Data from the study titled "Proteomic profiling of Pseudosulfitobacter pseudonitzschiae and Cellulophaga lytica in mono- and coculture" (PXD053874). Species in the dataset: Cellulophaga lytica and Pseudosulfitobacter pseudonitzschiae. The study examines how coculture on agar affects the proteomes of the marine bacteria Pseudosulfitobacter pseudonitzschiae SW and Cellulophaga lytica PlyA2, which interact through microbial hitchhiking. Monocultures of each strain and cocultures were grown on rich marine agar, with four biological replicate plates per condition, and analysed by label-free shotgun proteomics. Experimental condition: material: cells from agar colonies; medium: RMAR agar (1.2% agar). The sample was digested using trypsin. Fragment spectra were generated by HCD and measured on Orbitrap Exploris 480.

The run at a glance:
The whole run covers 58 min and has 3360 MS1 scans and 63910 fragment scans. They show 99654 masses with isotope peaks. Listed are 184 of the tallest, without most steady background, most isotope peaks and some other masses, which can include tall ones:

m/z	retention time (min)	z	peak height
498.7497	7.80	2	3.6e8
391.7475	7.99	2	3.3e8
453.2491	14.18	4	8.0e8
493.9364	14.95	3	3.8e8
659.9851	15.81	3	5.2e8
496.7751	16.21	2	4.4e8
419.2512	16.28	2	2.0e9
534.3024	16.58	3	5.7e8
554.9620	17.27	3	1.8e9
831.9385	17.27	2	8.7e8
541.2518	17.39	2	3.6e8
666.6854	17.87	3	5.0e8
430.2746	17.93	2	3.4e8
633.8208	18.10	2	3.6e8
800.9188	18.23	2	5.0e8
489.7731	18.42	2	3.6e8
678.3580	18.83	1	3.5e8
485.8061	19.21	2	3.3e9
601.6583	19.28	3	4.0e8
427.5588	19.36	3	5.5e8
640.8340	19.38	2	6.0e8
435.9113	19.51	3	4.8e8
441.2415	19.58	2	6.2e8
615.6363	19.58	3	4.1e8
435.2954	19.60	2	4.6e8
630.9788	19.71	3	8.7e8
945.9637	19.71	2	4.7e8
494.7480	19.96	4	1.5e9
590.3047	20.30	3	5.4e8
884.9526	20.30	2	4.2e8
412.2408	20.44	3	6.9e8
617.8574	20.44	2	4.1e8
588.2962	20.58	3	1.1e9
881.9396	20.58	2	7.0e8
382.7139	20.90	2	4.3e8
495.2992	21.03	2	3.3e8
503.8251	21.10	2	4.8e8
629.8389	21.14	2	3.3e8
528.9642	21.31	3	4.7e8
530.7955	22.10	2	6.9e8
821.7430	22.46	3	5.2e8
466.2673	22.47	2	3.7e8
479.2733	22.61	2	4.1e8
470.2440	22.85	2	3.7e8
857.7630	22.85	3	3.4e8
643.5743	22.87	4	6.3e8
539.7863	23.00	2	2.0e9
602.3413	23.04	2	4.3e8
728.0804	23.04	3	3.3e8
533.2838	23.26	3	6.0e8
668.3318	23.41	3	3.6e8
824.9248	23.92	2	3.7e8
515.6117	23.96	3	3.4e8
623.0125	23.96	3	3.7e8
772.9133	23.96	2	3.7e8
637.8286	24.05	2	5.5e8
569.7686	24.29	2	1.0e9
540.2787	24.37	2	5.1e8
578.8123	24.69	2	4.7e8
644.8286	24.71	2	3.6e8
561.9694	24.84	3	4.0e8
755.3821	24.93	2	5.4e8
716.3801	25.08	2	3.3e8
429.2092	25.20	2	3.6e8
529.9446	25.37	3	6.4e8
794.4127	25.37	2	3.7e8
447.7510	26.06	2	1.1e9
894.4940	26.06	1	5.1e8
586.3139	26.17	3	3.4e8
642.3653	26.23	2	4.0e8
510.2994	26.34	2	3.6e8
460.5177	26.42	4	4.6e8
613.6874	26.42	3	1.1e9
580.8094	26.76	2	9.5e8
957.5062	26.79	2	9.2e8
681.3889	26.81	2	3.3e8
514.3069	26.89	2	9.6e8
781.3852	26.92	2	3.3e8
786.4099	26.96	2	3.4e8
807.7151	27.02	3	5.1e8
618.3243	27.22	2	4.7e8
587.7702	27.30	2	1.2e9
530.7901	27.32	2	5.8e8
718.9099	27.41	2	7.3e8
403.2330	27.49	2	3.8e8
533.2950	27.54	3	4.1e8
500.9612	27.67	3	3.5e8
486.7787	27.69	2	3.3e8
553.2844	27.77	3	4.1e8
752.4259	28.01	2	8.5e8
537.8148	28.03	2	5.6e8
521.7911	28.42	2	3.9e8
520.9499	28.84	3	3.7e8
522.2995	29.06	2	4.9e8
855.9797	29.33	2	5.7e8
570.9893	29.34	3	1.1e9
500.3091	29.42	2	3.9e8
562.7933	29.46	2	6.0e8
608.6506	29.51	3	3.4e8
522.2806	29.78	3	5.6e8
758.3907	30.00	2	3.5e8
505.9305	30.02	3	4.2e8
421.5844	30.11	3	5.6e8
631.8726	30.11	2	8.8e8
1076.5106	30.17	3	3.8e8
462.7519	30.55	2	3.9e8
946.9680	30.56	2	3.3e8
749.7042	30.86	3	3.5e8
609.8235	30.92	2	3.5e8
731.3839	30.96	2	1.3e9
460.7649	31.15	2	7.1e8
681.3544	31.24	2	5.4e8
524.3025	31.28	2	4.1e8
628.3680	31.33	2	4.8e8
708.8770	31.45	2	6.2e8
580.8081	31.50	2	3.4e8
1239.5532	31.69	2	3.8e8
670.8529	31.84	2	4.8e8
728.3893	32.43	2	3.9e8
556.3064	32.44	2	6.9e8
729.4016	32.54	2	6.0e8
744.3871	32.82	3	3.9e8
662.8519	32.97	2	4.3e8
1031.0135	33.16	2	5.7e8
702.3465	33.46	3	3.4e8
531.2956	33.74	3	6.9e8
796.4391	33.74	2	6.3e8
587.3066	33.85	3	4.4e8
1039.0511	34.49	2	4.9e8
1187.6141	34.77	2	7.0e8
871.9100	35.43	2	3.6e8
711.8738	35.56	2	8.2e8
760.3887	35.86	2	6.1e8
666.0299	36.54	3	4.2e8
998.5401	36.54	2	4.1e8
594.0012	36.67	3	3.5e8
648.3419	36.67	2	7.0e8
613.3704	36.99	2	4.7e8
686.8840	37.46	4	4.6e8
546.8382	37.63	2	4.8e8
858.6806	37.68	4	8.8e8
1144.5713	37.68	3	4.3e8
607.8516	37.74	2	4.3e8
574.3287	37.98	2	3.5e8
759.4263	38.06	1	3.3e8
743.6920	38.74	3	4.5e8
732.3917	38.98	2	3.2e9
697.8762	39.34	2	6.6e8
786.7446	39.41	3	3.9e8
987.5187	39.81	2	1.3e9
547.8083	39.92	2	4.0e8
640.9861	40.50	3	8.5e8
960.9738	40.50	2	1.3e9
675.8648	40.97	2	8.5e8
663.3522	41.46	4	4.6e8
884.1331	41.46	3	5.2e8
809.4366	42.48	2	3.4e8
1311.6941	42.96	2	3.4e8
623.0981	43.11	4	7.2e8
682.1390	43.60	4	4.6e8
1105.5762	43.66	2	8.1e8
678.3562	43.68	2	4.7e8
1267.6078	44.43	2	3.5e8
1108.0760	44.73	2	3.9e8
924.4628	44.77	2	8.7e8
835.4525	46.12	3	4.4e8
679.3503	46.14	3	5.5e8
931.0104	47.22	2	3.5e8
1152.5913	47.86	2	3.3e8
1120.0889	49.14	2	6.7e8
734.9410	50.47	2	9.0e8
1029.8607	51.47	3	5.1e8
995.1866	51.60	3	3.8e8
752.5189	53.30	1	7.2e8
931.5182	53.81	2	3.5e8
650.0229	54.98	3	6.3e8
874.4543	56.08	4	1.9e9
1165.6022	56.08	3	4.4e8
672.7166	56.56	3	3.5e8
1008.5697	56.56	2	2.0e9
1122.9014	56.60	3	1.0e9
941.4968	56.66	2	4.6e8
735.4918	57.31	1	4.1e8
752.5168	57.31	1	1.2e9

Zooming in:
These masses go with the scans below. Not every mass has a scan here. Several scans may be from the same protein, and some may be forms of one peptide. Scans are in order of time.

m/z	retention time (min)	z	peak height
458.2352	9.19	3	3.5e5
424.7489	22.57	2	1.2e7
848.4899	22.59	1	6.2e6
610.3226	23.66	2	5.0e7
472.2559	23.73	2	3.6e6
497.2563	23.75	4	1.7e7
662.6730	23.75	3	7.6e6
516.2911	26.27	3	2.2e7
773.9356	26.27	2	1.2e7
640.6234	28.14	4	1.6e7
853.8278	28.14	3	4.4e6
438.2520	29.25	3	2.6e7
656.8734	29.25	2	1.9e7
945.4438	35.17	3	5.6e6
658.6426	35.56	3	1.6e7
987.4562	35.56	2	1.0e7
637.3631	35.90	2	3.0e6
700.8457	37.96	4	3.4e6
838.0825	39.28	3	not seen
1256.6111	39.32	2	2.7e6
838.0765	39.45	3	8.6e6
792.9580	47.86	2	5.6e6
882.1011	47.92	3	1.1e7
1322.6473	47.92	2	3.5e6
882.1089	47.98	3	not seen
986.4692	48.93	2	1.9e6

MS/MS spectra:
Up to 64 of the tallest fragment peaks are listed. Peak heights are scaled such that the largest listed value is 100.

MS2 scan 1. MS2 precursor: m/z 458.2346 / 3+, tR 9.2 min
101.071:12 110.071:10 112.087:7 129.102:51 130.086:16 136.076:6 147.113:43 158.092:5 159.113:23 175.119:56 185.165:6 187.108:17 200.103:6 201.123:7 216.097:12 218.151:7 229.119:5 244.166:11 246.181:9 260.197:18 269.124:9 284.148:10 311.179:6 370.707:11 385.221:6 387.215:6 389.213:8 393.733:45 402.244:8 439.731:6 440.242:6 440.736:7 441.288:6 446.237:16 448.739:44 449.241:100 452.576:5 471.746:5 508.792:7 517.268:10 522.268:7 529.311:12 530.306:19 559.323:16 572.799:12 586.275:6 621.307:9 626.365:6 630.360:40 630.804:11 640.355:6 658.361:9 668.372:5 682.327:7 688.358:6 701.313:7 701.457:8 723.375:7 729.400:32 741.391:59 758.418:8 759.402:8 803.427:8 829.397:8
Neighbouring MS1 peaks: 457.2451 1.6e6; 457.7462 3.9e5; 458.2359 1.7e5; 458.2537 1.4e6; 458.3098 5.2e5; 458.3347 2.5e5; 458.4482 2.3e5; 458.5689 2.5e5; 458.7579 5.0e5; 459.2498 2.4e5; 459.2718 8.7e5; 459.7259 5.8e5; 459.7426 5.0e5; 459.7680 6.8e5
Annotated peaks:
  129.102 y1-H2O
  147.113 y1
  130.086 y1-NH3
  572.799 y10++
  110.071 imm. H
  621.307 y11-H2O++
  829.397 y7
  522.268 y9++
  701.313 y6
  201.123 a2
  218.151 y2
  586.275 y5
  229.119 b2
  471.746 y8++
Leading candidate: IDTTLKDHGC[+71.0371]AK (very likely, 90%)
From: Alpha,alpha-trehalose-phosphate synthase (Celly_2540, F0RIL3)

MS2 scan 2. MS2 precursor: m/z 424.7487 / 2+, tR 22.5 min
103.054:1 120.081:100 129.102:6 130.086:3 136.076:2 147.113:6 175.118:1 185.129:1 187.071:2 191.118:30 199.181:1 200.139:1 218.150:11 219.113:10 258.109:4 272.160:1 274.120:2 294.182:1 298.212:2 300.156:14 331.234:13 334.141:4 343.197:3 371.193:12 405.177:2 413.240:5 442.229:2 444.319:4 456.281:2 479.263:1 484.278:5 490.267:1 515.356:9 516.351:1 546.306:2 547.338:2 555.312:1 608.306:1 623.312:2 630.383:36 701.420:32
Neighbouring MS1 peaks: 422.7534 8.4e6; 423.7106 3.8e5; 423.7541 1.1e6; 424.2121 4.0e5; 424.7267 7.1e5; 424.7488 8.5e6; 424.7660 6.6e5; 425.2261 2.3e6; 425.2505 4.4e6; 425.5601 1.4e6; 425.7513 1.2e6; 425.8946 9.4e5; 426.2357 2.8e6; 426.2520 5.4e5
Annotated peaks:
  120.081 imm. F
  630.383 y6
  701.420 y7
  191.118 a2
  300.156 int(DAI)
  331.234 y3
  371.193 int(ADAI)
  218.150 y2
  219.113 b2
  515.356 y5
  147.113 y1
  129.102 y1-H2O
  413.240 int(DAII)
  258.109 int(ADA)
  444.319 y4
  334.141 b3
  130.086 y1-NH3
  187.071 int(AD)
  405.177 b4
  298.212 int(AII)
  185.129 int(AI)
  200.139 y2-H2O
Leading candidate: FADAIIAK (near certain, 99%)
From: Alpha,alpha-trehalose-phosphate synthase (Celly_2540, F0RIL3)

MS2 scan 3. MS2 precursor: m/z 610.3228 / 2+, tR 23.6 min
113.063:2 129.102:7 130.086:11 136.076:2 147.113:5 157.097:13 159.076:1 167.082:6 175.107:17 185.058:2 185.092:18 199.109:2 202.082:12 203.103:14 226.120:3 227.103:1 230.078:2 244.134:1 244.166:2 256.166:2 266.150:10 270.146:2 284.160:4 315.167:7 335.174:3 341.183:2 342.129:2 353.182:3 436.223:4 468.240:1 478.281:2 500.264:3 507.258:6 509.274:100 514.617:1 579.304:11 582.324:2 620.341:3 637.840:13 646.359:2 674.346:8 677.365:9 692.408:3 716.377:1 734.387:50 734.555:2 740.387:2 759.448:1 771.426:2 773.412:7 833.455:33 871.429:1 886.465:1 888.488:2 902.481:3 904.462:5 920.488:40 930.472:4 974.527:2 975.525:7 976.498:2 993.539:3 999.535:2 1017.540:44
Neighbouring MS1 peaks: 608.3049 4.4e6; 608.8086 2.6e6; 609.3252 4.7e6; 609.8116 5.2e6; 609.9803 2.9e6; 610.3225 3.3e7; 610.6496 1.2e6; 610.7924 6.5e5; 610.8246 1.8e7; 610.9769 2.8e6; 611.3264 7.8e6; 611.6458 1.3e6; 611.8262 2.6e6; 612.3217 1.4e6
Annotated peaks:
  509.274 y11++
  734.387 y8
  1017.540 y11
  920.488 y10
  833.455 y9
  185.092 b2-H2O
  175.107 a2
  203.103 b2
  157.097 int(VG)
  130.086 y1-NH3
  266.150 int(PSV-H2O)
  677.365 y7
  129.102 y1-H2O
  507.258 y5
  147.113 y1
  436.223 y4
  284.160 int(PSV)
  500.264 y11-H2O++
  335.174 y3
  902.481 y10-H2O
  620.341 y6
  999.535 y11-H2O
  199.109 int(TP)
  341.183 int(PSVG)
  716.377 y8-H2O
  159.076 int(TG)
Leading candidate: TTPSVGGLATGMK (near certain, 99%)
From: Alpha,alpha-trehalose-phosphate synthase (Celly_2540, F0RIL3)

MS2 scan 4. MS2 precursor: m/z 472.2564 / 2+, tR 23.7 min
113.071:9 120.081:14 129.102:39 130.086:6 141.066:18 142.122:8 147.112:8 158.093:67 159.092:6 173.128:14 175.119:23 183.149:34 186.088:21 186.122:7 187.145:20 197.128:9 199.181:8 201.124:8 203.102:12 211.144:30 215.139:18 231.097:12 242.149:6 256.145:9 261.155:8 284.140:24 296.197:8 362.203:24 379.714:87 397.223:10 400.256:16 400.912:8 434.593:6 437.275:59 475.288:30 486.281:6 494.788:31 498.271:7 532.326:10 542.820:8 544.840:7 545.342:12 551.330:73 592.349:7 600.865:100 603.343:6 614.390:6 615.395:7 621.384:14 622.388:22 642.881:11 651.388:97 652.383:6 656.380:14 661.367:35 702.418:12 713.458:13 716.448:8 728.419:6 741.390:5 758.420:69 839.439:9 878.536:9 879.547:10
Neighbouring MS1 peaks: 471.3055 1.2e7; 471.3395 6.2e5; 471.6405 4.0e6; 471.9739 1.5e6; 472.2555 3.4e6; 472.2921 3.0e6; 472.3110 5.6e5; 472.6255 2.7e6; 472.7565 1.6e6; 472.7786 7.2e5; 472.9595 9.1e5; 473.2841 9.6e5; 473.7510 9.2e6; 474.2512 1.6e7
Annotated peaks:
  379.714 y6++
  758.420 y6
  158.093 a2
  129.102 y1-H2O
  661.367 y5
  475.288 y4
  362.203 y3
  186.088 b2
  397.223 int(PWL)
  261.155 y2
  147.112 y1
  498.271 int(PWLT)
  159.092 imm. W
  130.086 y1-NH3
  741.390 y6-NH3
Leading candidate: NAPWLTNK (near certain, 99%)
From: Peptidoglycan glycosyltransferase (Celly_0504, F0RA10)

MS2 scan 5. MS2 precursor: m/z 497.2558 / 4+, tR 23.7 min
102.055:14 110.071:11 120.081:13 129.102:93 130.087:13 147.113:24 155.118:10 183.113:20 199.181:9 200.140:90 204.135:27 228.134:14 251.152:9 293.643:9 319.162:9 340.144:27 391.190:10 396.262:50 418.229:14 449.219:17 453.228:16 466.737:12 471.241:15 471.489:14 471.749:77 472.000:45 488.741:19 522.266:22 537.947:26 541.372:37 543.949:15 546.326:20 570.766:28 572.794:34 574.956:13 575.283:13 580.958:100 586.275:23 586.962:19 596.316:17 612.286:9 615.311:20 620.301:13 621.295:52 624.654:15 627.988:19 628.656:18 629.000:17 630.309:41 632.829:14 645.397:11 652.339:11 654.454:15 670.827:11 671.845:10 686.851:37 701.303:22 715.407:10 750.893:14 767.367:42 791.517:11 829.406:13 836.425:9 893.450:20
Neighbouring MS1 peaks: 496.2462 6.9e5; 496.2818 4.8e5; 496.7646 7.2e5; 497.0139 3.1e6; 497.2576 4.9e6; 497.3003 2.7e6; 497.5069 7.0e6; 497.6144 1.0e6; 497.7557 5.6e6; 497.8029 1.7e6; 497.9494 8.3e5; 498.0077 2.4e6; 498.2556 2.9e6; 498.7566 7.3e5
Compared with scan 1, this peptide measures about 613.31 Da heavier. The peaks in common include that scan's y1, y5, y6, y7, y8++, y9++ and y10++.
Annotated peaks:
  129.102 y1-H2O
  200.140 a2
  471.749 y8++
  621.295 y11-H2O++
  630.309 y11++
  686.851 y12++
  572.794 y10++
  147.113 y1
  586.275 y5
  522.266 y9++
  701.303 y6
  586.962 y15+++
  449.219 y4
  624.654 y16+++
  543.949 y14+++
  102.055 imm. E
  228.134 b2
  750.893 y13++
  130.087 y1-NH3
  829.406 y7
  110.071 imm. H
  293.643 y5++
Leading candidate: NLEEKIDTTLKDHGC[+71.0371]AK (very likely, 90%)
From: Alpha,alpha-trehalose-phosphate synthase (Celly_2540, F0RIL3)
Likely also present: AMHIPVVVK, 2+, precursor 497.30. Ions: b3 340.144, b4 453.228, y5 541.372, y6 654.454, y7 791.517

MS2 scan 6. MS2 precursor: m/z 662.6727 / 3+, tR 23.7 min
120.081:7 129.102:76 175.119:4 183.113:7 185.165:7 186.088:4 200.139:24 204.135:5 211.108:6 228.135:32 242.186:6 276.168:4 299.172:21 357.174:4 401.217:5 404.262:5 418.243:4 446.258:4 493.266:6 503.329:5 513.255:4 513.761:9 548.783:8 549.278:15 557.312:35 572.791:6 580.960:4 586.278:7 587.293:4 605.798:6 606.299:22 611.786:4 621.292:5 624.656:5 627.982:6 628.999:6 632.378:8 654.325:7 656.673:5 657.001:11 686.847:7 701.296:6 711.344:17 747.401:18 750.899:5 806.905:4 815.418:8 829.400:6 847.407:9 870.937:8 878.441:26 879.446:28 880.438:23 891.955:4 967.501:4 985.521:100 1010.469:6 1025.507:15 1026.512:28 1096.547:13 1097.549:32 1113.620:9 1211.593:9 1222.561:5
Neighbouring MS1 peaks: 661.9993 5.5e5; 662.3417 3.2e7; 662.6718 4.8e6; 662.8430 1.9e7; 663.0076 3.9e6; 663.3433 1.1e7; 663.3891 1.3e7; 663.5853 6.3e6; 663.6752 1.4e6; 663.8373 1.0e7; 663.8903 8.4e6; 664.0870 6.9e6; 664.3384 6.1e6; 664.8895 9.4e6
The same neutral mass as scan 5, at another charge and at about the same time. Shared peaks include that scan's b2, y5, y6, y7, y10++, y12++, y13++ and y16+++.
Annotated peaks:
  129.102 y1-H2O
  228.135 b2
  1026.512 b9-H2O
  200.139 a2
  1025.507 y9-H2O
  657.001 p-NH3+++
  513.761 b9-H2O++
  815.418 y14++
  870.937 y15-H2O++
  686.847 y12++
  586.278 y5
  572.791 y10++
  701.296 y6
  829.400 y7
  211.108 b2-NH3
  656.673 p-H2O+++
  750.899 y13++
  621.292 y11-H2O++
  624.656 y16+++
  357.174 b3
  513.255 y9-H2O++
  806.905 y14-NH3++
Leading candidate: NLEEKIDTTLKDHGC[+71.0371]AK (very likely, 90%)
From: Alpha,alpha-trehalose-phosphate synthase (Celly_2540, F0RIL3)
Likely also present: INAFMDEVKTR, 2+, precursor 662.34. Ions: y1 175.119, y2 276.168, b3 299.172, y3 404.262, y4 503.329, y6 747.401, y7 878.441, y9 1096.547

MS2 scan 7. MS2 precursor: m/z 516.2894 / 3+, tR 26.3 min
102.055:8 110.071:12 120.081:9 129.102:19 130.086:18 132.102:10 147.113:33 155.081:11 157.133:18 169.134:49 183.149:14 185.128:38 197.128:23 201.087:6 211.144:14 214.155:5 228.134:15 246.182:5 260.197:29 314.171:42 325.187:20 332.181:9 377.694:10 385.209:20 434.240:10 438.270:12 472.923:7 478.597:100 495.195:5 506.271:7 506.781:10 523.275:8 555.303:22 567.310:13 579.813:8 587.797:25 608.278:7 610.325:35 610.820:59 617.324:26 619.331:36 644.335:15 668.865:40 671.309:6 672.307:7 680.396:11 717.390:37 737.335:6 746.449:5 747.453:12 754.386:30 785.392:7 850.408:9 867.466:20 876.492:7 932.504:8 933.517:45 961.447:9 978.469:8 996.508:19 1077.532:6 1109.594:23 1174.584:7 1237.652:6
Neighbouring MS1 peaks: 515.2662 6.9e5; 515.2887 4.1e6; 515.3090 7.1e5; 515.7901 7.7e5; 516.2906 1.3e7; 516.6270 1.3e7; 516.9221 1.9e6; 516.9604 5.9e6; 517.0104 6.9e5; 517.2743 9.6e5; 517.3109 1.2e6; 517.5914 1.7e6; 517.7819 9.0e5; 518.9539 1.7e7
Annotated peaks:
  478.597 y12+++
  610.820 y10-NH3++
  169.134 int(PV-CO)
  668.865 y11++
  717.390 y12++
  619.331 y10++
  610.325 y10-H2O++
  147.113 y1
  754.386 y6
  260.197 y2
  617.324 y5
  197.128 int(PV)
  1109.594 y9
  555.303 y9++
  325.187 int(PVQ)
  867.466 y7
  996.508 y8
  129.102 y1-H2O
  130.086 y1-NH3
  228.134 int(VQ)
  644.335 b11++
  211.144 b2
  183.149 a2
  567.310 int(PVQLE)
  438.270 b4
  110.071 imm. H
  680.396 b6
  377.694 y6++
  434.240 y7++
  102.055 imm. E
  579.813 b10++
  1237.652 y10
  495.195 int(HNNE)
Leading candidate: LPVQLEIHNNEIK (very likely, 90%)
From: Alpha,alpha-trehalose-phosphate synthase (Celly_2540, F0RIL3)

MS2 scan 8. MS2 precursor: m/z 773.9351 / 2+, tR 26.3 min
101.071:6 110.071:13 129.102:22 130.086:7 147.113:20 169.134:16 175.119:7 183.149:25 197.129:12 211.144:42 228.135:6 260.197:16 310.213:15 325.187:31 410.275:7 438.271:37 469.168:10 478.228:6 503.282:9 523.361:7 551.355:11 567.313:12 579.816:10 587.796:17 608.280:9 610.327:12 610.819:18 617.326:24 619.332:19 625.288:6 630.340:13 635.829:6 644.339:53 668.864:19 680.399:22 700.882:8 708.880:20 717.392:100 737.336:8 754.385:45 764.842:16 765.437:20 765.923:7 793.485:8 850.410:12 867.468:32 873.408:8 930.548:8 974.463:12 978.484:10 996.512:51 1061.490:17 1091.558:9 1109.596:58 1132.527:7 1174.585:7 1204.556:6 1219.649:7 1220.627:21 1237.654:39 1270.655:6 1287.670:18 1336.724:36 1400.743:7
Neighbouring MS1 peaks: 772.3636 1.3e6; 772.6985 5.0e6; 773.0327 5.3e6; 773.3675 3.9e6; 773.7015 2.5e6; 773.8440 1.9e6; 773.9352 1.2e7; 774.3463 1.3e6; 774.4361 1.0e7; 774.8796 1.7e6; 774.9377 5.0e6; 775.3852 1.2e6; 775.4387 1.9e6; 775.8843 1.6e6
Same neutral mass as scan 7, at another charge and at about the same time. The peaks in common include scan 7's y6, y7, y8, y9, y10, y10++, y11++ and y12++.
Annotated peaks:
  717.392 y12++
  1109.596 y9
  644.339 b11++
  996.512 y8
  754.385 y6
  211.144 b2
  1237.654 y10
  438.271 b4
  1336.724 y11
  867.468 y7
  325.187 int(PVQ)
  183.149 a2
  617.326 y5
  129.102 y1-H2O
  680.399 b6
  1220.627 y10-NH3
  147.113 y1
  708.880 y12-NH3++
  619.332 y10++
  668.864 y11++
  1287.670 b11
  610.819 y10-NH3++
  169.134 int(PV-CO)
  260.197 y2
  310.213 b3
  110.071 imm. H
  197.129 int(PV)
  610.327 y10-H2O++
  567.313 int(PVQLE)
  551.355 b5
  579.816 b10++
  503.282 y4
  793.485 b7
  930.548 b8
  700.882 b12++
  130.086 y1-NH3
  410.275 a4
  1400.743 b12
  1219.649 y10-H2O
  523.361 a5
  101.071 imm. Q
  228.135 int(VQ)
  1270.655 b11-NH3
  635.829 b11-NH3++
Leading candidate: LPVQLEIHNNEIK (near certain, 99%)
From: Alpha,alpha-trehalose-phosphate synthase (Celly_2540, F0RIL3)

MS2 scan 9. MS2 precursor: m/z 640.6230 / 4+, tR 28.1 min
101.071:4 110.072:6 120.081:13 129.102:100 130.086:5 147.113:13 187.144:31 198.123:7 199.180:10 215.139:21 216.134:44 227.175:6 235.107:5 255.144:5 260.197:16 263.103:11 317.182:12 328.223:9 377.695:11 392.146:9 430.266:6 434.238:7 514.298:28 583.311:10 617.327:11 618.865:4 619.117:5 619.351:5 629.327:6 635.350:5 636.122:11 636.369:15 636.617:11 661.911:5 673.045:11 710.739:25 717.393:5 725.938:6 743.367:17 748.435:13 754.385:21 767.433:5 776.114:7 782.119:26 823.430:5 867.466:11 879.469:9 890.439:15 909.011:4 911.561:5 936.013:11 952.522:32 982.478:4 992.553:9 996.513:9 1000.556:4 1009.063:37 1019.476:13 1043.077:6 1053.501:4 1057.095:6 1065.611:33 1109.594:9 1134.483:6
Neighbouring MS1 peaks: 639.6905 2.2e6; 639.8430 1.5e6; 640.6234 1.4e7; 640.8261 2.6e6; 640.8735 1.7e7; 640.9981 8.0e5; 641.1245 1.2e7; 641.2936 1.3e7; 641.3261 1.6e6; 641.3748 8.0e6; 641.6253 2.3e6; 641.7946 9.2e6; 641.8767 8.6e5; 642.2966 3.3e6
Relative to scan 8, this peptide measures about 1012.61 Da heavier. Recurring here: that scan's y1, y2, y5, y6, y7, y8, y9 and y12++.
Annotated peaks:
  129.102 y1-H2O
  216.134 b2
  1009.063 y17++
  1065.611 y18++
  952.522 y16++
  187.144 int(TI-CO)
  782.119 y20+++
  710.739 y18+++
  215.139 int(TI)
  754.385 y6
  260.197 y2
  636.369 p-NH3++++
  147.113 y1
  748.435 y19+++
  317.182 b3
  636.617 p-NH3++++ 13C
  636.122 p-H2O++++
  867.466 y7
  617.327 y5
  377.695 y6++
  673.045 y17+++
  199.180 int(II-CO)
  996.513 y8
  328.223 int(TII)
  1109.594 y9
  198.123 b2-H2O
  434.238 y7++
  227.175 int(II)
  110.072 imm. H
  430.266 b4
  1057.095 y18-NH3++
  725.938 b13++
  619.117 y21++++ 13C
  717.393 y12++
  130.086 y1-NH3
  661.911 b12++
  767.433 b20+++
  635.350 y16+++
  1000.556 y17-NH3++
  101.071 imm. Q
  909.011 y15++
  618.865 y21++++
Leading candidate: SKTIIISNRLPVQLEIHNNEIK (near certain, 99%)
From: Alpha,alpha-trehalose-phosphate synthase (Celly_2540, F0RIL3)

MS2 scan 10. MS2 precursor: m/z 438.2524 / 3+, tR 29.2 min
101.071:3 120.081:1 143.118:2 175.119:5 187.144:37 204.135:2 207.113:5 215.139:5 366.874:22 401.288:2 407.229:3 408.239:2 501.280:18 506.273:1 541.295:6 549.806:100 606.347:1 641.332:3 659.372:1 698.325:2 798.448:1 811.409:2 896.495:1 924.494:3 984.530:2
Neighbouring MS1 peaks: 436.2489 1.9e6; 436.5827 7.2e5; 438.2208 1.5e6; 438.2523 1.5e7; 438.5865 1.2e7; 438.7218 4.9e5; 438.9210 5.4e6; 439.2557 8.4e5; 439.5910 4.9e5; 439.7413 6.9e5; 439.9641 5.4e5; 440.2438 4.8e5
Annotated peaks:
  549.806 y8++
  187.144 a2
  366.874 y8+++
  501.280 y7++
  541.295 y8-NH3++
  215.139 b2
  175.119 y1
  408.239 y6++
  811.409 int(PWREEI)
  698.325 int(PWREE)
  401.288 y3
  984.530 y7-NH3
  659.372 y5
  606.347 y9++
  798.448 y6-NH3
Leading candidate: TLPWREEILR (near certain, 99%)
From: Alpha,alpha-trehalose-phosphate synthase (Celly_2540, F0RIL3)

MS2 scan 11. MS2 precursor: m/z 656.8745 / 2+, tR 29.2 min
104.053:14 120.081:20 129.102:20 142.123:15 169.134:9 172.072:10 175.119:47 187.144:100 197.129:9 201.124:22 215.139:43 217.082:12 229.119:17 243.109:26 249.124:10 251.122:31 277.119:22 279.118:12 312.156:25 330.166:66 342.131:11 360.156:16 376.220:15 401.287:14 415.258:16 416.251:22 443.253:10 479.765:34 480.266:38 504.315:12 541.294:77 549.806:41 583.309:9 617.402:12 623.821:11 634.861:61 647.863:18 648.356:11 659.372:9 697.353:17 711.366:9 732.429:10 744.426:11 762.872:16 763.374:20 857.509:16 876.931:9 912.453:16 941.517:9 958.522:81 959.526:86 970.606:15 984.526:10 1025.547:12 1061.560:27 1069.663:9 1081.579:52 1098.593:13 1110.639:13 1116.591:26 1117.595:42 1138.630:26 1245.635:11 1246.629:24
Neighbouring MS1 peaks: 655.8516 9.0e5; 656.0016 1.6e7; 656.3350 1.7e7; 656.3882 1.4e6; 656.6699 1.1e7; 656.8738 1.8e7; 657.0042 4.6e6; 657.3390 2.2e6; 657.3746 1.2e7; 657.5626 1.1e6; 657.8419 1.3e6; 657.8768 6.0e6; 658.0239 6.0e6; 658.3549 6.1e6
Same neutral mass as scan 10, in a different charge state and at about the same time. The peaks in common include that scan's b2, y1, y3, y5 and y8++.
Annotated peaks:
  187.144 a2
  541.294 y8-NH3++
  1081.579 y8-NH3
  175.119 y1
  215.139 b2
  549.806 y8++
  480.266 b4-H2O
  1138.630 b9
  647.863 p-H2O++
  912.453 b7
  401.287 y3
  1110.639 a9
  1025.547 b8
  648.356 p-NH3++
  984.526 y7-NH3
  197.129 b2-H2O
  659.372 y5
Leading candidate: TLPWREEILR (near certain, 99%)
From: Alpha,alpha-trehalose-phosphate synthase (Celly_2540, F0RIL3)

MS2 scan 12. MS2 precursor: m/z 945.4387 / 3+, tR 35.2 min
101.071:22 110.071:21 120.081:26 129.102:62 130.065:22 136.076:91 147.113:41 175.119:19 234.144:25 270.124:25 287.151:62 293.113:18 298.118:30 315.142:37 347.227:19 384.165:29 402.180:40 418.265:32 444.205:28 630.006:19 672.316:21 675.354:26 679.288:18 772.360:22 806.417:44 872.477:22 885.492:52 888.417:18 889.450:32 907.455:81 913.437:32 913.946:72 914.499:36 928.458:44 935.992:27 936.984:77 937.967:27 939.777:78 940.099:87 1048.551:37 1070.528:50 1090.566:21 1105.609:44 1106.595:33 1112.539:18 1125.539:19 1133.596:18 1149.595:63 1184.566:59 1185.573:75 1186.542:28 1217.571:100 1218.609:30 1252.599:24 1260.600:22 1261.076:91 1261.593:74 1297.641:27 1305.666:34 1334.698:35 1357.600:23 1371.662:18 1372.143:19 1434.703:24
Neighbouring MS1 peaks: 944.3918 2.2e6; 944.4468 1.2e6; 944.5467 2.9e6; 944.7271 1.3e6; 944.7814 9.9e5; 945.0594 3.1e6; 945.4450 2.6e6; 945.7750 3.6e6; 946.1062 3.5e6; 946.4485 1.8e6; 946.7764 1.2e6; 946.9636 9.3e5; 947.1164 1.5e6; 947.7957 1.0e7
Annotated peaks:
  136.076 imm. Y
  907.455 y8
  939.777 p-NH3+++
  1185.573 y10 13C
  129.102 y1-H2O
  287.151 a2
  1184.566 y10
  1070.528 y9
  806.417 y7
  147.113 y1
  402.180 b3
  315.142 b2
  418.265 y4
  889.450 y8-H2O
  298.118 b2-NH3
  384.165 b3-H2O
  1297.641 y11
  675.354 y6
  234.144 y2
  1260.600 y23++
  101.071 a1
  347.227 y3
  888.417 y15++
  679.288 b13-NH3++
Leading candidate: QWSPSNSGSKDEAYLNYTMQEALSK (near certain, 98%)
From: Peptidoglycan glycosyltransferase (Celly_0504, F0RA10)

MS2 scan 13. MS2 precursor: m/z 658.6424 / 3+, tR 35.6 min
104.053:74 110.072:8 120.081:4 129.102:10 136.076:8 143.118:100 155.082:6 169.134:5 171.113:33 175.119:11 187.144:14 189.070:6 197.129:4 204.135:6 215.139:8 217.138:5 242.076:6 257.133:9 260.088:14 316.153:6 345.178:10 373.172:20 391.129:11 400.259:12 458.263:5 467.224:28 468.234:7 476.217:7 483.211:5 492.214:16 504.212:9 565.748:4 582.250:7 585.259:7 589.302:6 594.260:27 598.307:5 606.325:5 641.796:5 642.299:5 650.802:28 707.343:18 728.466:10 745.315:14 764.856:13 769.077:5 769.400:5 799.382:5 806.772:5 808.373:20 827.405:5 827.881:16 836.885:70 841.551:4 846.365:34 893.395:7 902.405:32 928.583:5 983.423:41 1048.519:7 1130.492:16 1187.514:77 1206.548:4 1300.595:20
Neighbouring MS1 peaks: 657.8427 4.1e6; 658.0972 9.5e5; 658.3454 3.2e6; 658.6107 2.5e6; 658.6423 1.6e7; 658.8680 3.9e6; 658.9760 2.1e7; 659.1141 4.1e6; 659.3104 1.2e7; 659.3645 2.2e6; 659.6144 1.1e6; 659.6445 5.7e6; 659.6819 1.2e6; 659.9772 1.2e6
Annotated peaks:
  143.118 a2
  1187.514 y9
  104.053 imm. M
  836.885 y14++
  983.423 y7
  846.365 y6
  171.113 b2
  902.405 y15++
  650.802 y10++
  467.224 y3
  594.260 y9++
  1300.595 y10
  808.373 y13++
  373.172 int(GSDL)
  707.343 y11++
  1130.492 y8
  827.881 y14-H2O++
  492.214 y7++
  745.315 y5
  260.088 int(GSD)
  764.856 y12++
  175.119 y1
  391.129 int(MGSD)
  136.076 imm. Y
  110.072 imm. H
  585.259 y9-H2O++
  893.395 y15-H2O++
  582.250 y4
  242.076 int(GSD-H2O)
  316.153 int(SDL)
  189.070 int(MG)
  642.299 y10-H2O++ 13C
  483.211 y7-H2O++
  641.796 y10-H2O++
  565.748 y8++
  120.081 imm. F
Leading candidate: GLMGSDLIGFHTYDYER (near certain, 99%)
From: Alpha,alpha-trehalose-phosphate synthase (Celly_2540, F0RIL3)

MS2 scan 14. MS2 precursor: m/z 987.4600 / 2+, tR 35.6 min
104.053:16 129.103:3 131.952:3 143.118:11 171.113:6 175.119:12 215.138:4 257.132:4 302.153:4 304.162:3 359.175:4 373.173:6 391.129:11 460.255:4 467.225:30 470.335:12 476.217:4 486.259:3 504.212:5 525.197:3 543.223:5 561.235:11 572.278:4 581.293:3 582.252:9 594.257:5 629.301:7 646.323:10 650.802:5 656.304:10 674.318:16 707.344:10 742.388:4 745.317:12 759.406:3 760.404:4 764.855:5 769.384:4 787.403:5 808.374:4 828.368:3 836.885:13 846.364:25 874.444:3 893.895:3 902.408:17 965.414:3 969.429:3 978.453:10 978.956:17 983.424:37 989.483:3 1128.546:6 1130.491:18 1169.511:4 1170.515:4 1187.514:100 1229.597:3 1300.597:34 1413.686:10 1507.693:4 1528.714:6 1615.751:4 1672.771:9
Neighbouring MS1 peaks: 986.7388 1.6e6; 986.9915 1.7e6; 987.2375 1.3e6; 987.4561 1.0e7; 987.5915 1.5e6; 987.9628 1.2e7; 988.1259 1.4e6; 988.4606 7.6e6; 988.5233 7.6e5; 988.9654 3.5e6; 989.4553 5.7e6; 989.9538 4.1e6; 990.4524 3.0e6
The same neutral mass as scan 13, at another charge and at about the same time. Recurring here: that scan's y9++, y10, y10++, y11++, y12++, y13++, y14++ and y15++.
Annotated peaks:
  1187.514 y9
  983.424 y7
  1300.597 y10
  467.225 y3
  846.364 y6
  1130.491 y8
  902.408 y15++
  978.956 p-H2O++ 13C
  674.318 b7
  104.053 imm. M
  836.885 y14++
  175.119 y1
  745.317 y5
  391.129 int(MGSD)
  561.235 b6
  143.118 a2
  646.323 a7
  1413.686 y11
  656.304 b7-H2O
  978.453 p-H2O++
  707.344 y11++
  582.252 y4
  1672.771 y14
  1128.546 b11
  1528.714 y12
  171.113 b2
  373.173 int(GSDL)
  594.257 y9++
  543.223 b6-H2O
  764.855 y12++
  787.403 b8
  650.802 y10++
  1170.515 y9-H2O 13C
  808.374 y13++
  359.175 b4
  302.153 b3
  1169.511 y9-H2O
  1615.751 y13
  1507.693 b14
  1229.597 b12
  304.162 y2
  759.406 a8
  893.895 y15-NH3++
  965.414 y7-H2O
Leading candidate: GLMGSDLIGFHTYDYER (near certain, 99%)
From: Alpha,alpha-trehalose-phosphate synthase (Celly_2540, F0RIL3)

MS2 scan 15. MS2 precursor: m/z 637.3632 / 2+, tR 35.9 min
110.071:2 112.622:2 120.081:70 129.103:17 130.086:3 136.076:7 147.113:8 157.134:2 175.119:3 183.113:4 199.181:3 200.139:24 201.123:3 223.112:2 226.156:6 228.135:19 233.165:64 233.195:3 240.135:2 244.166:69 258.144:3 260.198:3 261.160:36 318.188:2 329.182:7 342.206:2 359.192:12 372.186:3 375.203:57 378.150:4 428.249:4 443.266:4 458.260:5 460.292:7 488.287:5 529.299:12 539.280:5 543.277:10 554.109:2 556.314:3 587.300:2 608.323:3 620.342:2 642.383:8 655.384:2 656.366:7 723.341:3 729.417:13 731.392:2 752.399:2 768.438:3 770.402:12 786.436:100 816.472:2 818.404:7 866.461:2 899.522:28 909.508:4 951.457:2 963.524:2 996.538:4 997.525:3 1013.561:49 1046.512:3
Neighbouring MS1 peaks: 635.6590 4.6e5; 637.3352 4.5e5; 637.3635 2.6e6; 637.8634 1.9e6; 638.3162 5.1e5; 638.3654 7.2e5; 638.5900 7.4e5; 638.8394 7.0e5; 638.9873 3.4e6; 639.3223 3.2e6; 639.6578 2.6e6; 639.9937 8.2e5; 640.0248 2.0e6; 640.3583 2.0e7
Annotated peaks:
  786.436 y8
  120.081 imm. F
  244.166 y2
  233.165 a2
  375.203 b3
  1013.561 y10
  261.160 b2
  899.522 y9
  200.139 int(LN-CO)
  228.135 int(LN)
  129.103 y1-H2O
  729.417 y7
  359.192 y3
  529.299 y5
  642.383 y6
  147.113 y1
  460.292 a4
  329.182 int(GSLA)
  226.156 y2-H2O
  458.260 y4
  488.287 b4
  996.538 y10-NH3
  183.113 int(SL-H2O)
  372.186 int(NIGS)
  130.086 y1-NH3
  258.144 int(IGS)
  201.123 int(SL)
  240.135 int(IGS-H2O)
Leading candidate: FLNIGSLAVDPK (near certain, 99%)
From: Peptidoglycan glycosyltransferase (Celly_0504, F0RA10)

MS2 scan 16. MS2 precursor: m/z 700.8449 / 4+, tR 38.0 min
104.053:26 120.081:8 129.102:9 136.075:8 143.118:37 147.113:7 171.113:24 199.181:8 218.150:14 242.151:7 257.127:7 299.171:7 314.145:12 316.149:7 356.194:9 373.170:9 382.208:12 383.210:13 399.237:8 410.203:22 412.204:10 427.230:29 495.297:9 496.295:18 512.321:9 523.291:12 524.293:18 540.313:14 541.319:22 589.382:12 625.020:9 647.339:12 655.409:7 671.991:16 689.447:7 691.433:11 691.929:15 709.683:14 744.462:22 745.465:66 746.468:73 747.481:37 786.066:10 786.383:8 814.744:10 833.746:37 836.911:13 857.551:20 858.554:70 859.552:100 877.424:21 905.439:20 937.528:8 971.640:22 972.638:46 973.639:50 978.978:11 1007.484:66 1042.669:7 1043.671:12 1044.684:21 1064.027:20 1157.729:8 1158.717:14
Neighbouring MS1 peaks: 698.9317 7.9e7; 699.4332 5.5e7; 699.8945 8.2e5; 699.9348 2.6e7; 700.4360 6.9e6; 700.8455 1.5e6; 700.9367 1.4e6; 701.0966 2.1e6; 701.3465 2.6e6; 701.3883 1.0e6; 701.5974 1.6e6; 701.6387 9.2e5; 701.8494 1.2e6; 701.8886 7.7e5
Compared with scan 14, this peptide measures about 826.45 Da heavier. Shared peaks include scan 14's b2. Shifted by that mass, divided by the ion's charge: that scan's y9++ to 1007.484 (y16++ here), y10++ to 1064.027 (y17++ here).
Annotated peaks:
  1007.484 y16++
  143.118 a2
  833.746 y21+++
  104.053 imm. M
  171.113 b2
  877.424 y22+++
  905.439 y14++
  1064.027 y17++
  671.991 y16+++
  709.683 y17+++
  836.911 y13++
  647.339 y10++
  978.978 y15++
  814.744 y20+++
  373.170 int(GSDL)
  136.075 imm. Y
  786.383 y12++
  120.081 imm. F
  316.149 int(SDL)
Leading candidate: GLMGSDLIGFHTYDYERHFLSSVR (very likely, 90%)
From: Alpha,alpha-trehalose-phosphate synthase (Celly_2540, F0RIL3)

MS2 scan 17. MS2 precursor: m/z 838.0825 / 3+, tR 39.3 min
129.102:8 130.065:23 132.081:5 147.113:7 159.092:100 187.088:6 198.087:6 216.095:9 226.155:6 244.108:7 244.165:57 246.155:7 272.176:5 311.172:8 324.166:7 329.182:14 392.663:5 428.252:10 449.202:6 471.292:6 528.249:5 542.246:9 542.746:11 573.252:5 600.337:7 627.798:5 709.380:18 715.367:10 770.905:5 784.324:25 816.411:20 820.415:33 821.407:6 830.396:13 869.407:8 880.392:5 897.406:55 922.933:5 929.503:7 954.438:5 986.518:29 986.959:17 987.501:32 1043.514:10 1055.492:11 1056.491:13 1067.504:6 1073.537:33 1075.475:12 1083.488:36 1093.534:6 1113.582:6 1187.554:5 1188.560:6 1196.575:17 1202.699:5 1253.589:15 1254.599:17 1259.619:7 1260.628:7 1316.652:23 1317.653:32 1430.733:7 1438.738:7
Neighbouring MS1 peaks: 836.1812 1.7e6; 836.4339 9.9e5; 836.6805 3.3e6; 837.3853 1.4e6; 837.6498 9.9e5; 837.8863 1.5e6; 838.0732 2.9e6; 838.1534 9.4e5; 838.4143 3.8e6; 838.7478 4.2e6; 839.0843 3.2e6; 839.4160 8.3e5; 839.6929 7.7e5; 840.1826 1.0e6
Annotated peaks:
  159.092 imm. W
  244.165 y2
  897.406 b9
  1083.488 b10
  1073.537 y10
  1317.653 y12 13C
  986.518 y9
  784.324 b8
  1316.652 y12
  816.411 y7
  1254.599 b12 13C
  1196.575 b11
  1253.589 b12
  1056.491 a10 13C
  1055.492 a10
  542.746 b10++ 13C
  715.367 y6
  542.246 b10++
  129.102 y1-H2O
  869.407 a9
  244.108 int(GW)
  1260.628 y11 13C
  1259.619 y11
  600.337 y5
  929.503 y8
  324.166 b3
  147.113 y1
  226.155 y2-H2O
  471.292 y4
  449.202 b9++
  880.392 b9-NH3
  392.663 b8++
Leading candidate: SVHSGSNDLWIGWSGLTDENIPK (very likely, 90%)
From: Alpha,alpha-trehalose-phosphate synthase (Celly_2540, F0RIL3)

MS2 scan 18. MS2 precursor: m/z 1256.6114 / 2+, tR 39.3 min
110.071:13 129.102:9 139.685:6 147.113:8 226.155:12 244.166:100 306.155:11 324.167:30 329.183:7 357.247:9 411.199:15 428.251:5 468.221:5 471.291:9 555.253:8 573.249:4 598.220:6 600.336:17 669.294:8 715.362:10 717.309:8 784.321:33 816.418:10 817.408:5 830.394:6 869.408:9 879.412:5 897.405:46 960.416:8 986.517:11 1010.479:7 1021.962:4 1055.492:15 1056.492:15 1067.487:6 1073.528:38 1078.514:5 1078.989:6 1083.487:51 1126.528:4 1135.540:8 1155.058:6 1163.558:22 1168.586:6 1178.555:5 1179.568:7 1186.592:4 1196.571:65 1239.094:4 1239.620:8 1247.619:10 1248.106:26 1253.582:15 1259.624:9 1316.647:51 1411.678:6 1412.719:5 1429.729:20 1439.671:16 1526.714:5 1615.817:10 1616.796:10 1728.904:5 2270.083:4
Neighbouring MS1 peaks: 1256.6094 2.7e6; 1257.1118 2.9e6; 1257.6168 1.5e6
Same neutral mass as scan 17, at another charge and at about the same time. Shared peaks include that scan's y2, y4, y5, y6, y7, y9, y11 and y12.
Annotated peaks:
  244.166 y2
  1196.571 b11
  1316.647 y12
  1083.487 b10
  897.405 b9
  784.321 b8
  324.167 b3
  1248.106 p-NH3++
  1163.558 y21++
  1429.729 y13
  600.336 y5
  1439.671 b13
  1056.492 a10 13C
  411.199 b4
  1055.492 a10
  1253.582 b12
  110.071 imm. H
  226.155 y2-H2O
  306.155 b3-H2O
  986.517 y9
  816.418 y7
  715.362 y6
  1615.817 y14
  869.408 a9
  471.291 y4
  129.102 y1-H2O
  1259.624 y11
  357.247 y3
  669.294 b7
  555.253 b6
  147.113 y1
  1179.568 b11-H2O 13C
  1155.058 y21-NH3++
  1411.678 a13
  1178.555 b11-H2O
  468.221 b5
  1526.714 b14
  1412.719 y13-NH3
  1728.904 y15
  1126.528 b21-NH3++
Leading candidate: SVHSGSNDLWIGWSGLTDENIPK (near certain, 99%)
From: Alpha,alpha-trehalose-phosphate synthase (Celly_2540, F0RIL3)

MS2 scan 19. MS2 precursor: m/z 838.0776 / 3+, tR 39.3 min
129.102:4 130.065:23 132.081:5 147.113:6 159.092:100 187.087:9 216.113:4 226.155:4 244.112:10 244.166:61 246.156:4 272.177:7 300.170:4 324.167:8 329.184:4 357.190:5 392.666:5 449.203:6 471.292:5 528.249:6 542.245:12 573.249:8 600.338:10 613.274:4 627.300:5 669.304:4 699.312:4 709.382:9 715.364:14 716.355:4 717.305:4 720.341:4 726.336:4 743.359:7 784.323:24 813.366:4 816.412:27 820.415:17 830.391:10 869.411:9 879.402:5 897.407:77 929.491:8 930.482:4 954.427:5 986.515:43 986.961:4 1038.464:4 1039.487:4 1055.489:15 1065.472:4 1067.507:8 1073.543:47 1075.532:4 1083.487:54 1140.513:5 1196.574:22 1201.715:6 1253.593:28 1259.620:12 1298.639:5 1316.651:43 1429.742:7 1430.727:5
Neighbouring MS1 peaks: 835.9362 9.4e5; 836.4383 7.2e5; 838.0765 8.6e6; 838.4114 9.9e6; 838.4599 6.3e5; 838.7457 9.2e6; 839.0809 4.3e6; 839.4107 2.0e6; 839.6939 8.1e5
The same neutral mass as scan 18, in a different charge state and at about the same time. The peaks in common include scan 18's y4, y5, y6, y7, y9, y11, y12 and y13.
Annotated peaks:
  159.092 imm. W
  897.407 b9
  244.166 y2
  1083.487 b10
  1073.543 y10
  986.515 y9
  1316.651 y12
  1253.593 b12
  816.412 y7
  784.323 b8
  1196.574 b11
  1055.489 a10
  715.364 y6
  542.245 b10++
  1259.620 y11
  600.338 y5
  869.411 a9
  929.491 y8
  324.167 b3
  272.177 int(LW-CO)
  1429.742 y13
  147.113 y1
  449.203 b9++
  627.300 b12++
  357.190 int(WIG)
  879.402 b9-H2O
  392.666 b8++
  1298.639 y12-H2O
  471.292 y4
  669.304 b7
  1065.472 b10-H2O
  226.155 y2-H2O
  129.102 y1-H2O
  720.341 b13++
  300.170 int(LW)
Leading candidate: SVHSGSNDLWIGWSGLTDENIPK (near certain, 99%)
From: Alpha,alpha-trehalose-phosphate synthase (Celly_2540, F0RIL3)

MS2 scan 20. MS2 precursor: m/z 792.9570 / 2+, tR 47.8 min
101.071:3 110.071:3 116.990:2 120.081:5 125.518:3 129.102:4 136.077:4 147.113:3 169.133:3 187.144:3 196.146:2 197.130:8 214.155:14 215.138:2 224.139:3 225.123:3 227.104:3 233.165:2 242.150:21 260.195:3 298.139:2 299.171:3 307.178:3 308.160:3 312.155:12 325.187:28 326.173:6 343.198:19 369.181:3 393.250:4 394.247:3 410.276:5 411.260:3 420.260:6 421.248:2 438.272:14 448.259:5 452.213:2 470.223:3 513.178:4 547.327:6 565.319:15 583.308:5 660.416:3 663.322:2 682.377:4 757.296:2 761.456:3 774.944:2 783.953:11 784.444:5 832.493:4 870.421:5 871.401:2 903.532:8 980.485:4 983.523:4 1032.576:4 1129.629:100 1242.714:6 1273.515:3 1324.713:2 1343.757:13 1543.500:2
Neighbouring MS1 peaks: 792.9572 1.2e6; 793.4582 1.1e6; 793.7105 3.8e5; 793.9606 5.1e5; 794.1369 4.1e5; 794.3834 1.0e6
Annotated peaks:
  1129.629 y11
  325.187 b3-H2O
  242.150 b2
  343.198 b3
  565.319 y11++
  438.272 b4-H2O
  214.155 a2
  1343.757 y13
  783.953 p-H2O++
  197.130 int(LT-H2O)
  903.532 y9
  326.173 b3-NH3
  547.327 y5
  1242.714 y12
  448.259 y4
  583.308 int(PEAATL)
  784.444 p-NH3++
  1032.576 y10
  832.493 y8
  129.102 y1-H2O
  682.377 b6
  147.113 y1
  224.139 b2-H2O
  470.223 int(PEAAT)
  761.456 y7
  101.071 a1
  227.104 int(PE)
  225.123 b2-NH3
  660.416 y6
  187.144 int(LT-CO)
  260.195 y2
  215.138 int(LT)
  298.139 int(PEA)
Leading candidate: QLTIPEAATLVGMLK (near certain, 99%)
From: Peptidoglycan glycosyltransferase (Celly_0504, F0RA10)

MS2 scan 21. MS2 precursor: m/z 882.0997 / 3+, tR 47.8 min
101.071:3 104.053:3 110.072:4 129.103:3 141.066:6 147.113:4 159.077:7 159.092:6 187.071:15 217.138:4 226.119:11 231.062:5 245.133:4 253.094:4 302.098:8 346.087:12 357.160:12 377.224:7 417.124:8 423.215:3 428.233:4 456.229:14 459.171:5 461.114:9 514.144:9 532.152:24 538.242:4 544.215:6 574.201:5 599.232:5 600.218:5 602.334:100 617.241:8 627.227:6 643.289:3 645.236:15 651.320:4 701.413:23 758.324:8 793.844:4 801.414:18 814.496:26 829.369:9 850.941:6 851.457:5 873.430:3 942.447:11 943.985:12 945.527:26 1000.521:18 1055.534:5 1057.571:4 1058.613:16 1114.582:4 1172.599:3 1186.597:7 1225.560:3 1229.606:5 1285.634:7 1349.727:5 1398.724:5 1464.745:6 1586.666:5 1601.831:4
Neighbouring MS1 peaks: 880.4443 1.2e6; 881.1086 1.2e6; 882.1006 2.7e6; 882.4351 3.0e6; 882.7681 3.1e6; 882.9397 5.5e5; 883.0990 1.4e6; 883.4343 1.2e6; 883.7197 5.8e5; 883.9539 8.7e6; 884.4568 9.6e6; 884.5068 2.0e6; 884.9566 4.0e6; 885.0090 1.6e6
Annotated peaks:
  602.334 y5
  814.496 y7
  945.527 y8
  532.152 b5
  701.413 y6
  1000.521 y16++
  801.414 y13++
  1058.613 y9
  187.071 b2
  645.236 b6
  456.229 int(VPQM)
  357.160 int(PQM)
  943.985 y15++
  346.087 int(DDD)
  226.119 int(PQ)
  514.144 b5-H2O
  461.114 int(DDDD)
  417.124 b4
  302.098 b3
  617.241 a6
  758.324 b7
  377.224 y3
  159.077 a2
  544.215 int(HDYQ)
  159.092 imm. W
  850.941 y14++
  1464.745 y12
  627.227 b6-H2O
  459.171 int(DDDI)
  1349.727 y11
  1586.666 b13
  231.062 int(DD)
  1229.606 y20++
  793.844 b13++
  110.072 imm. H
  1601.831 y13
  245.133 int(LM)
  253.094 int(HD)
  147.113 y1
  1114.582 y18++
  538.242 int(WVHD)
  217.138 int(LM-CO)
  101.071 imm. Q
  129.103 y1-H2O
  104.053 imm. M
  423.215 int(WVH)
Leading candidate: ADDDDIIWVHDYQLMLVPQMVK (near certain, 99%)
From: Alpha,alpha-trehalose-phosphate synthase (Celly_2540, F0RIL3)

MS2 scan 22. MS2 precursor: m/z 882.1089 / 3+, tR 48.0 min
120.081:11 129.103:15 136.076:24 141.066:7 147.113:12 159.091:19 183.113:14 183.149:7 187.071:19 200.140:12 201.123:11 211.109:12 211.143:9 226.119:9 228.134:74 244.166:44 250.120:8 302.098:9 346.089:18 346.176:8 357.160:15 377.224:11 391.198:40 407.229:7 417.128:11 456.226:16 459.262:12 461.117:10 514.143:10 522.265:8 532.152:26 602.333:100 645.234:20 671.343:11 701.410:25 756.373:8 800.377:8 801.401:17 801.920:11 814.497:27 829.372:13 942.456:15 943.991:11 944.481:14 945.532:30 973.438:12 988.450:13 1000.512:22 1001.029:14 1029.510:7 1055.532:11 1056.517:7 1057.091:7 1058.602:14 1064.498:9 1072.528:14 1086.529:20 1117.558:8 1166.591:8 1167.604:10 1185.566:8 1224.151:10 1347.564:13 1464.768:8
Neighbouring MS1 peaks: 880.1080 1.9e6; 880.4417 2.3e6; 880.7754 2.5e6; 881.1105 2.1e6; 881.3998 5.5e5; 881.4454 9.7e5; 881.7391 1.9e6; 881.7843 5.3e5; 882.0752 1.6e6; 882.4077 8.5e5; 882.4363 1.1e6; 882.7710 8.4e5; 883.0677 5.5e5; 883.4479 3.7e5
The same precursor as scan 21 and at about the same time. Shared peaks include scan 21's y6, y7, y8, y9, y12, y13++, y15++ and y16++.
Annotated peaks:
  602.333 y5
  945.532 y8
  814.497 y7
  532.152 b5
  701.410 y6
  136.076 imm. Y
  1000.512 y16++
  645.234 b6
  159.091 imm. W
  187.071 b2
  346.089 int(DDD)
  801.401 y13++
  456.226 int(VPQM)
  357.160 int(PQM)
  129.103 y1-H2O
  1058.602 y9
  147.113 y1
  417.128 b4
  377.224 y3
  943.991 y15++
  461.117 int(DDDD)
  514.143 b5-H2O
  226.119 int(PQ)
  302.098 b3
  1464.768 y12
  1057.091 y17++
Leading candidate: ADDDDIIWVHDYQLMLVPQMVK (very likely, 90%)
From: Alpha,alpha-trehalose-phosphate synthase (Celly_2540, F0RIL3)

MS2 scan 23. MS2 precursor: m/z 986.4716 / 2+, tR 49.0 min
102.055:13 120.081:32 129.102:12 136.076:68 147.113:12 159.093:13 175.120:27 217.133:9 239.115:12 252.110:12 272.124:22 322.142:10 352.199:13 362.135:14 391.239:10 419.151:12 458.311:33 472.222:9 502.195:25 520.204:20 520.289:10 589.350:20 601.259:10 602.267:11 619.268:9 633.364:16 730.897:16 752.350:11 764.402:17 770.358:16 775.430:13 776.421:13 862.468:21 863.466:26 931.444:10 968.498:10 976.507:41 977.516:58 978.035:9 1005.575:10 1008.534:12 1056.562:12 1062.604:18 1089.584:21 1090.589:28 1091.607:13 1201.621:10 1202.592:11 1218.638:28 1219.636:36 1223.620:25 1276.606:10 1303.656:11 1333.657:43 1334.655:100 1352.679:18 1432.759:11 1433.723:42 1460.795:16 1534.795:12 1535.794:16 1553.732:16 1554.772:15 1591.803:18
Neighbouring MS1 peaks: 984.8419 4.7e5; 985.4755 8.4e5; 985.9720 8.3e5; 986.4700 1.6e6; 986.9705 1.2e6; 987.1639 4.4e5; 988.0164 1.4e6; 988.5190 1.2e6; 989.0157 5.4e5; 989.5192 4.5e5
Annotated peaks:
  1334.655 y11-H2O
  120.081 imm. F
  1223.620 y10
  272.124 b3
  1352.679 y11
  764.402 y6
  633.364 y5
  1553.732 y13
  102.055 a1
  129.102 y1-H2O
  147.113 y1
  1008.534 y8
  602.267 b6-H2O
  391.239 y3
  520.289 y4
Leading candidate: EAAFSNETNMIMLELMK (near certain, 99%)
From: Peptidoglycan glycosyltransferase (Celly_0504, F0RA10)

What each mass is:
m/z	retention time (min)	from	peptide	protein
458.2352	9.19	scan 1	IDTTLKDHGC[+71.0371]AK	Alpha,alpha-trehalose-phosphate synthase (F0RIL3)
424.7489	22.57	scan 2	FADAIIAK	Alpha,alpha-trehalose-phosphate synthase (F0RIL3)
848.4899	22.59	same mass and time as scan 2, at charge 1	FADAIIAK	Alpha,alpha-trehalose-phosphate synthase (F0RIL3)
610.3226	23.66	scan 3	TTPSVGGLATGMK	Alpha,alpha-trehalose-phosphate synthase (F0RIL3)
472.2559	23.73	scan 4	NAPWLTNK	Peptidoglycan glycosyltransferase (F0RA10)
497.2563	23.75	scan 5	NLEEKIDTTLKDHGC[+71.0371]AK	Alpha,alpha-trehalose-phosphate synthase (F0RIL3)
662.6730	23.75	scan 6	NLEEKIDTTLKDHGC[+71.0371]AK	Alpha,alpha-trehalose-phosphate synthase (F0RIL3)
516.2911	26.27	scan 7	LPVQLEIHNNEIK	Alpha,alpha-trehalose-phosphate synthase (F0RIL3)
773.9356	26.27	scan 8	LPVQLEIHNNEIK	Alpha,alpha-trehalose-phosphate synthase (F0RIL3)
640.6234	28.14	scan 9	SKTIIISNRLPVQLEIHNNEIK	Alpha,alpha-trehalose-phosphate synthase (F0RIL3)
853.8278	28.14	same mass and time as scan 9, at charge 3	SKTIIISNRLPVQLEIHNNEIK	Alpha,alpha-trehalose-phosphate synthase (F0RIL3)
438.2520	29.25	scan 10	TLPWREEILR	Alpha,alpha-trehalose-phosphate synthase (F0RIL3)
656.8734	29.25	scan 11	TLPWREEILR	Alpha,alpha-trehalose-phosphate synthase (F0RIL3)
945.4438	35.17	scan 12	QWSPSNSGSKDEAYLNYTMQEALSK	Peptidoglycan glycosyltransferase (F0RA10)
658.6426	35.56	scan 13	GLMGSDLIGFHTYDYER	Alpha,alpha-trehalose-phosphate synthase (F0RIL3)
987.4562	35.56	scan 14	GLMGSDLIGFHTYDYER	Alpha,alpha-trehalose-phosphate synthase (F0RIL3)
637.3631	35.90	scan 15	FLNIGSLAVDPK	Peptidoglycan glycosyltransferase (F0RA10)
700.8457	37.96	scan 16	GLMGSDLIGFHTYDYERHFLSSVR	Alpha,alpha-trehalose-phosphate synthase (F0RIL3)
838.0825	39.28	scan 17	SVHSGSNDLWIGWSGLTDENIPK	Alpha,alpha-trehalose-phosphate synthase (F0RIL3)
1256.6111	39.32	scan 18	SVHSGSNDLWIGWSGLTDENIPK	Alpha,alpha-trehalose-phosphate synthase (F0RIL3)
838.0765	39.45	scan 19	SVHSGSNDLWIGWSGLTDENIPK	Alpha,alpha-trehalose-phosphate synthase (F0RIL3)
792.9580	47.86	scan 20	QLTIPEAATLVGMLK	Peptidoglycan glycosyltransferase (F0RA10)
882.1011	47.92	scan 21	ADDDDIIWVHDYQLMLVPQMVK	Alpha,alpha-trehalose-phosphate synthase (F0RIL3)
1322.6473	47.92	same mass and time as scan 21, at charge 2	ADDDDIIWVHDYQLMLVPQMVK	Alpha,alpha-trehalose-phosphate synthase (F0RIL3)
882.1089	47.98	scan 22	ADDDDIIWVHDYQLMLVPQMVK	Alpha,alpha-trehalose-phosphate synthase (F0RIL3)
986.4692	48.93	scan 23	EAAFSNETNMIMLELMK	Peptidoglycan glycosyltransferase (F0RA10)

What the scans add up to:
- Scans 1, 2, 3, 5, 6, 7, 8, 9, 10, 11, 13, 14, 16, 17, 18, 19, 21 and 22: 11 peptides of Alpha,alpha-trehalose-phosphate synthase (Celly_2540, F0RIL3). These scans cover residues 2-76, 124-153 and 177-210 of its 735 residues.
- Scans 4, 12, 15, 20 and 23: 5 peptides of Peptidoglycan glycosyltransferase (Celly_0504, F0RA10). These scans cover residues 202-216, 342-349, 410-421, 484-508 and 597-613 of its 748 residues.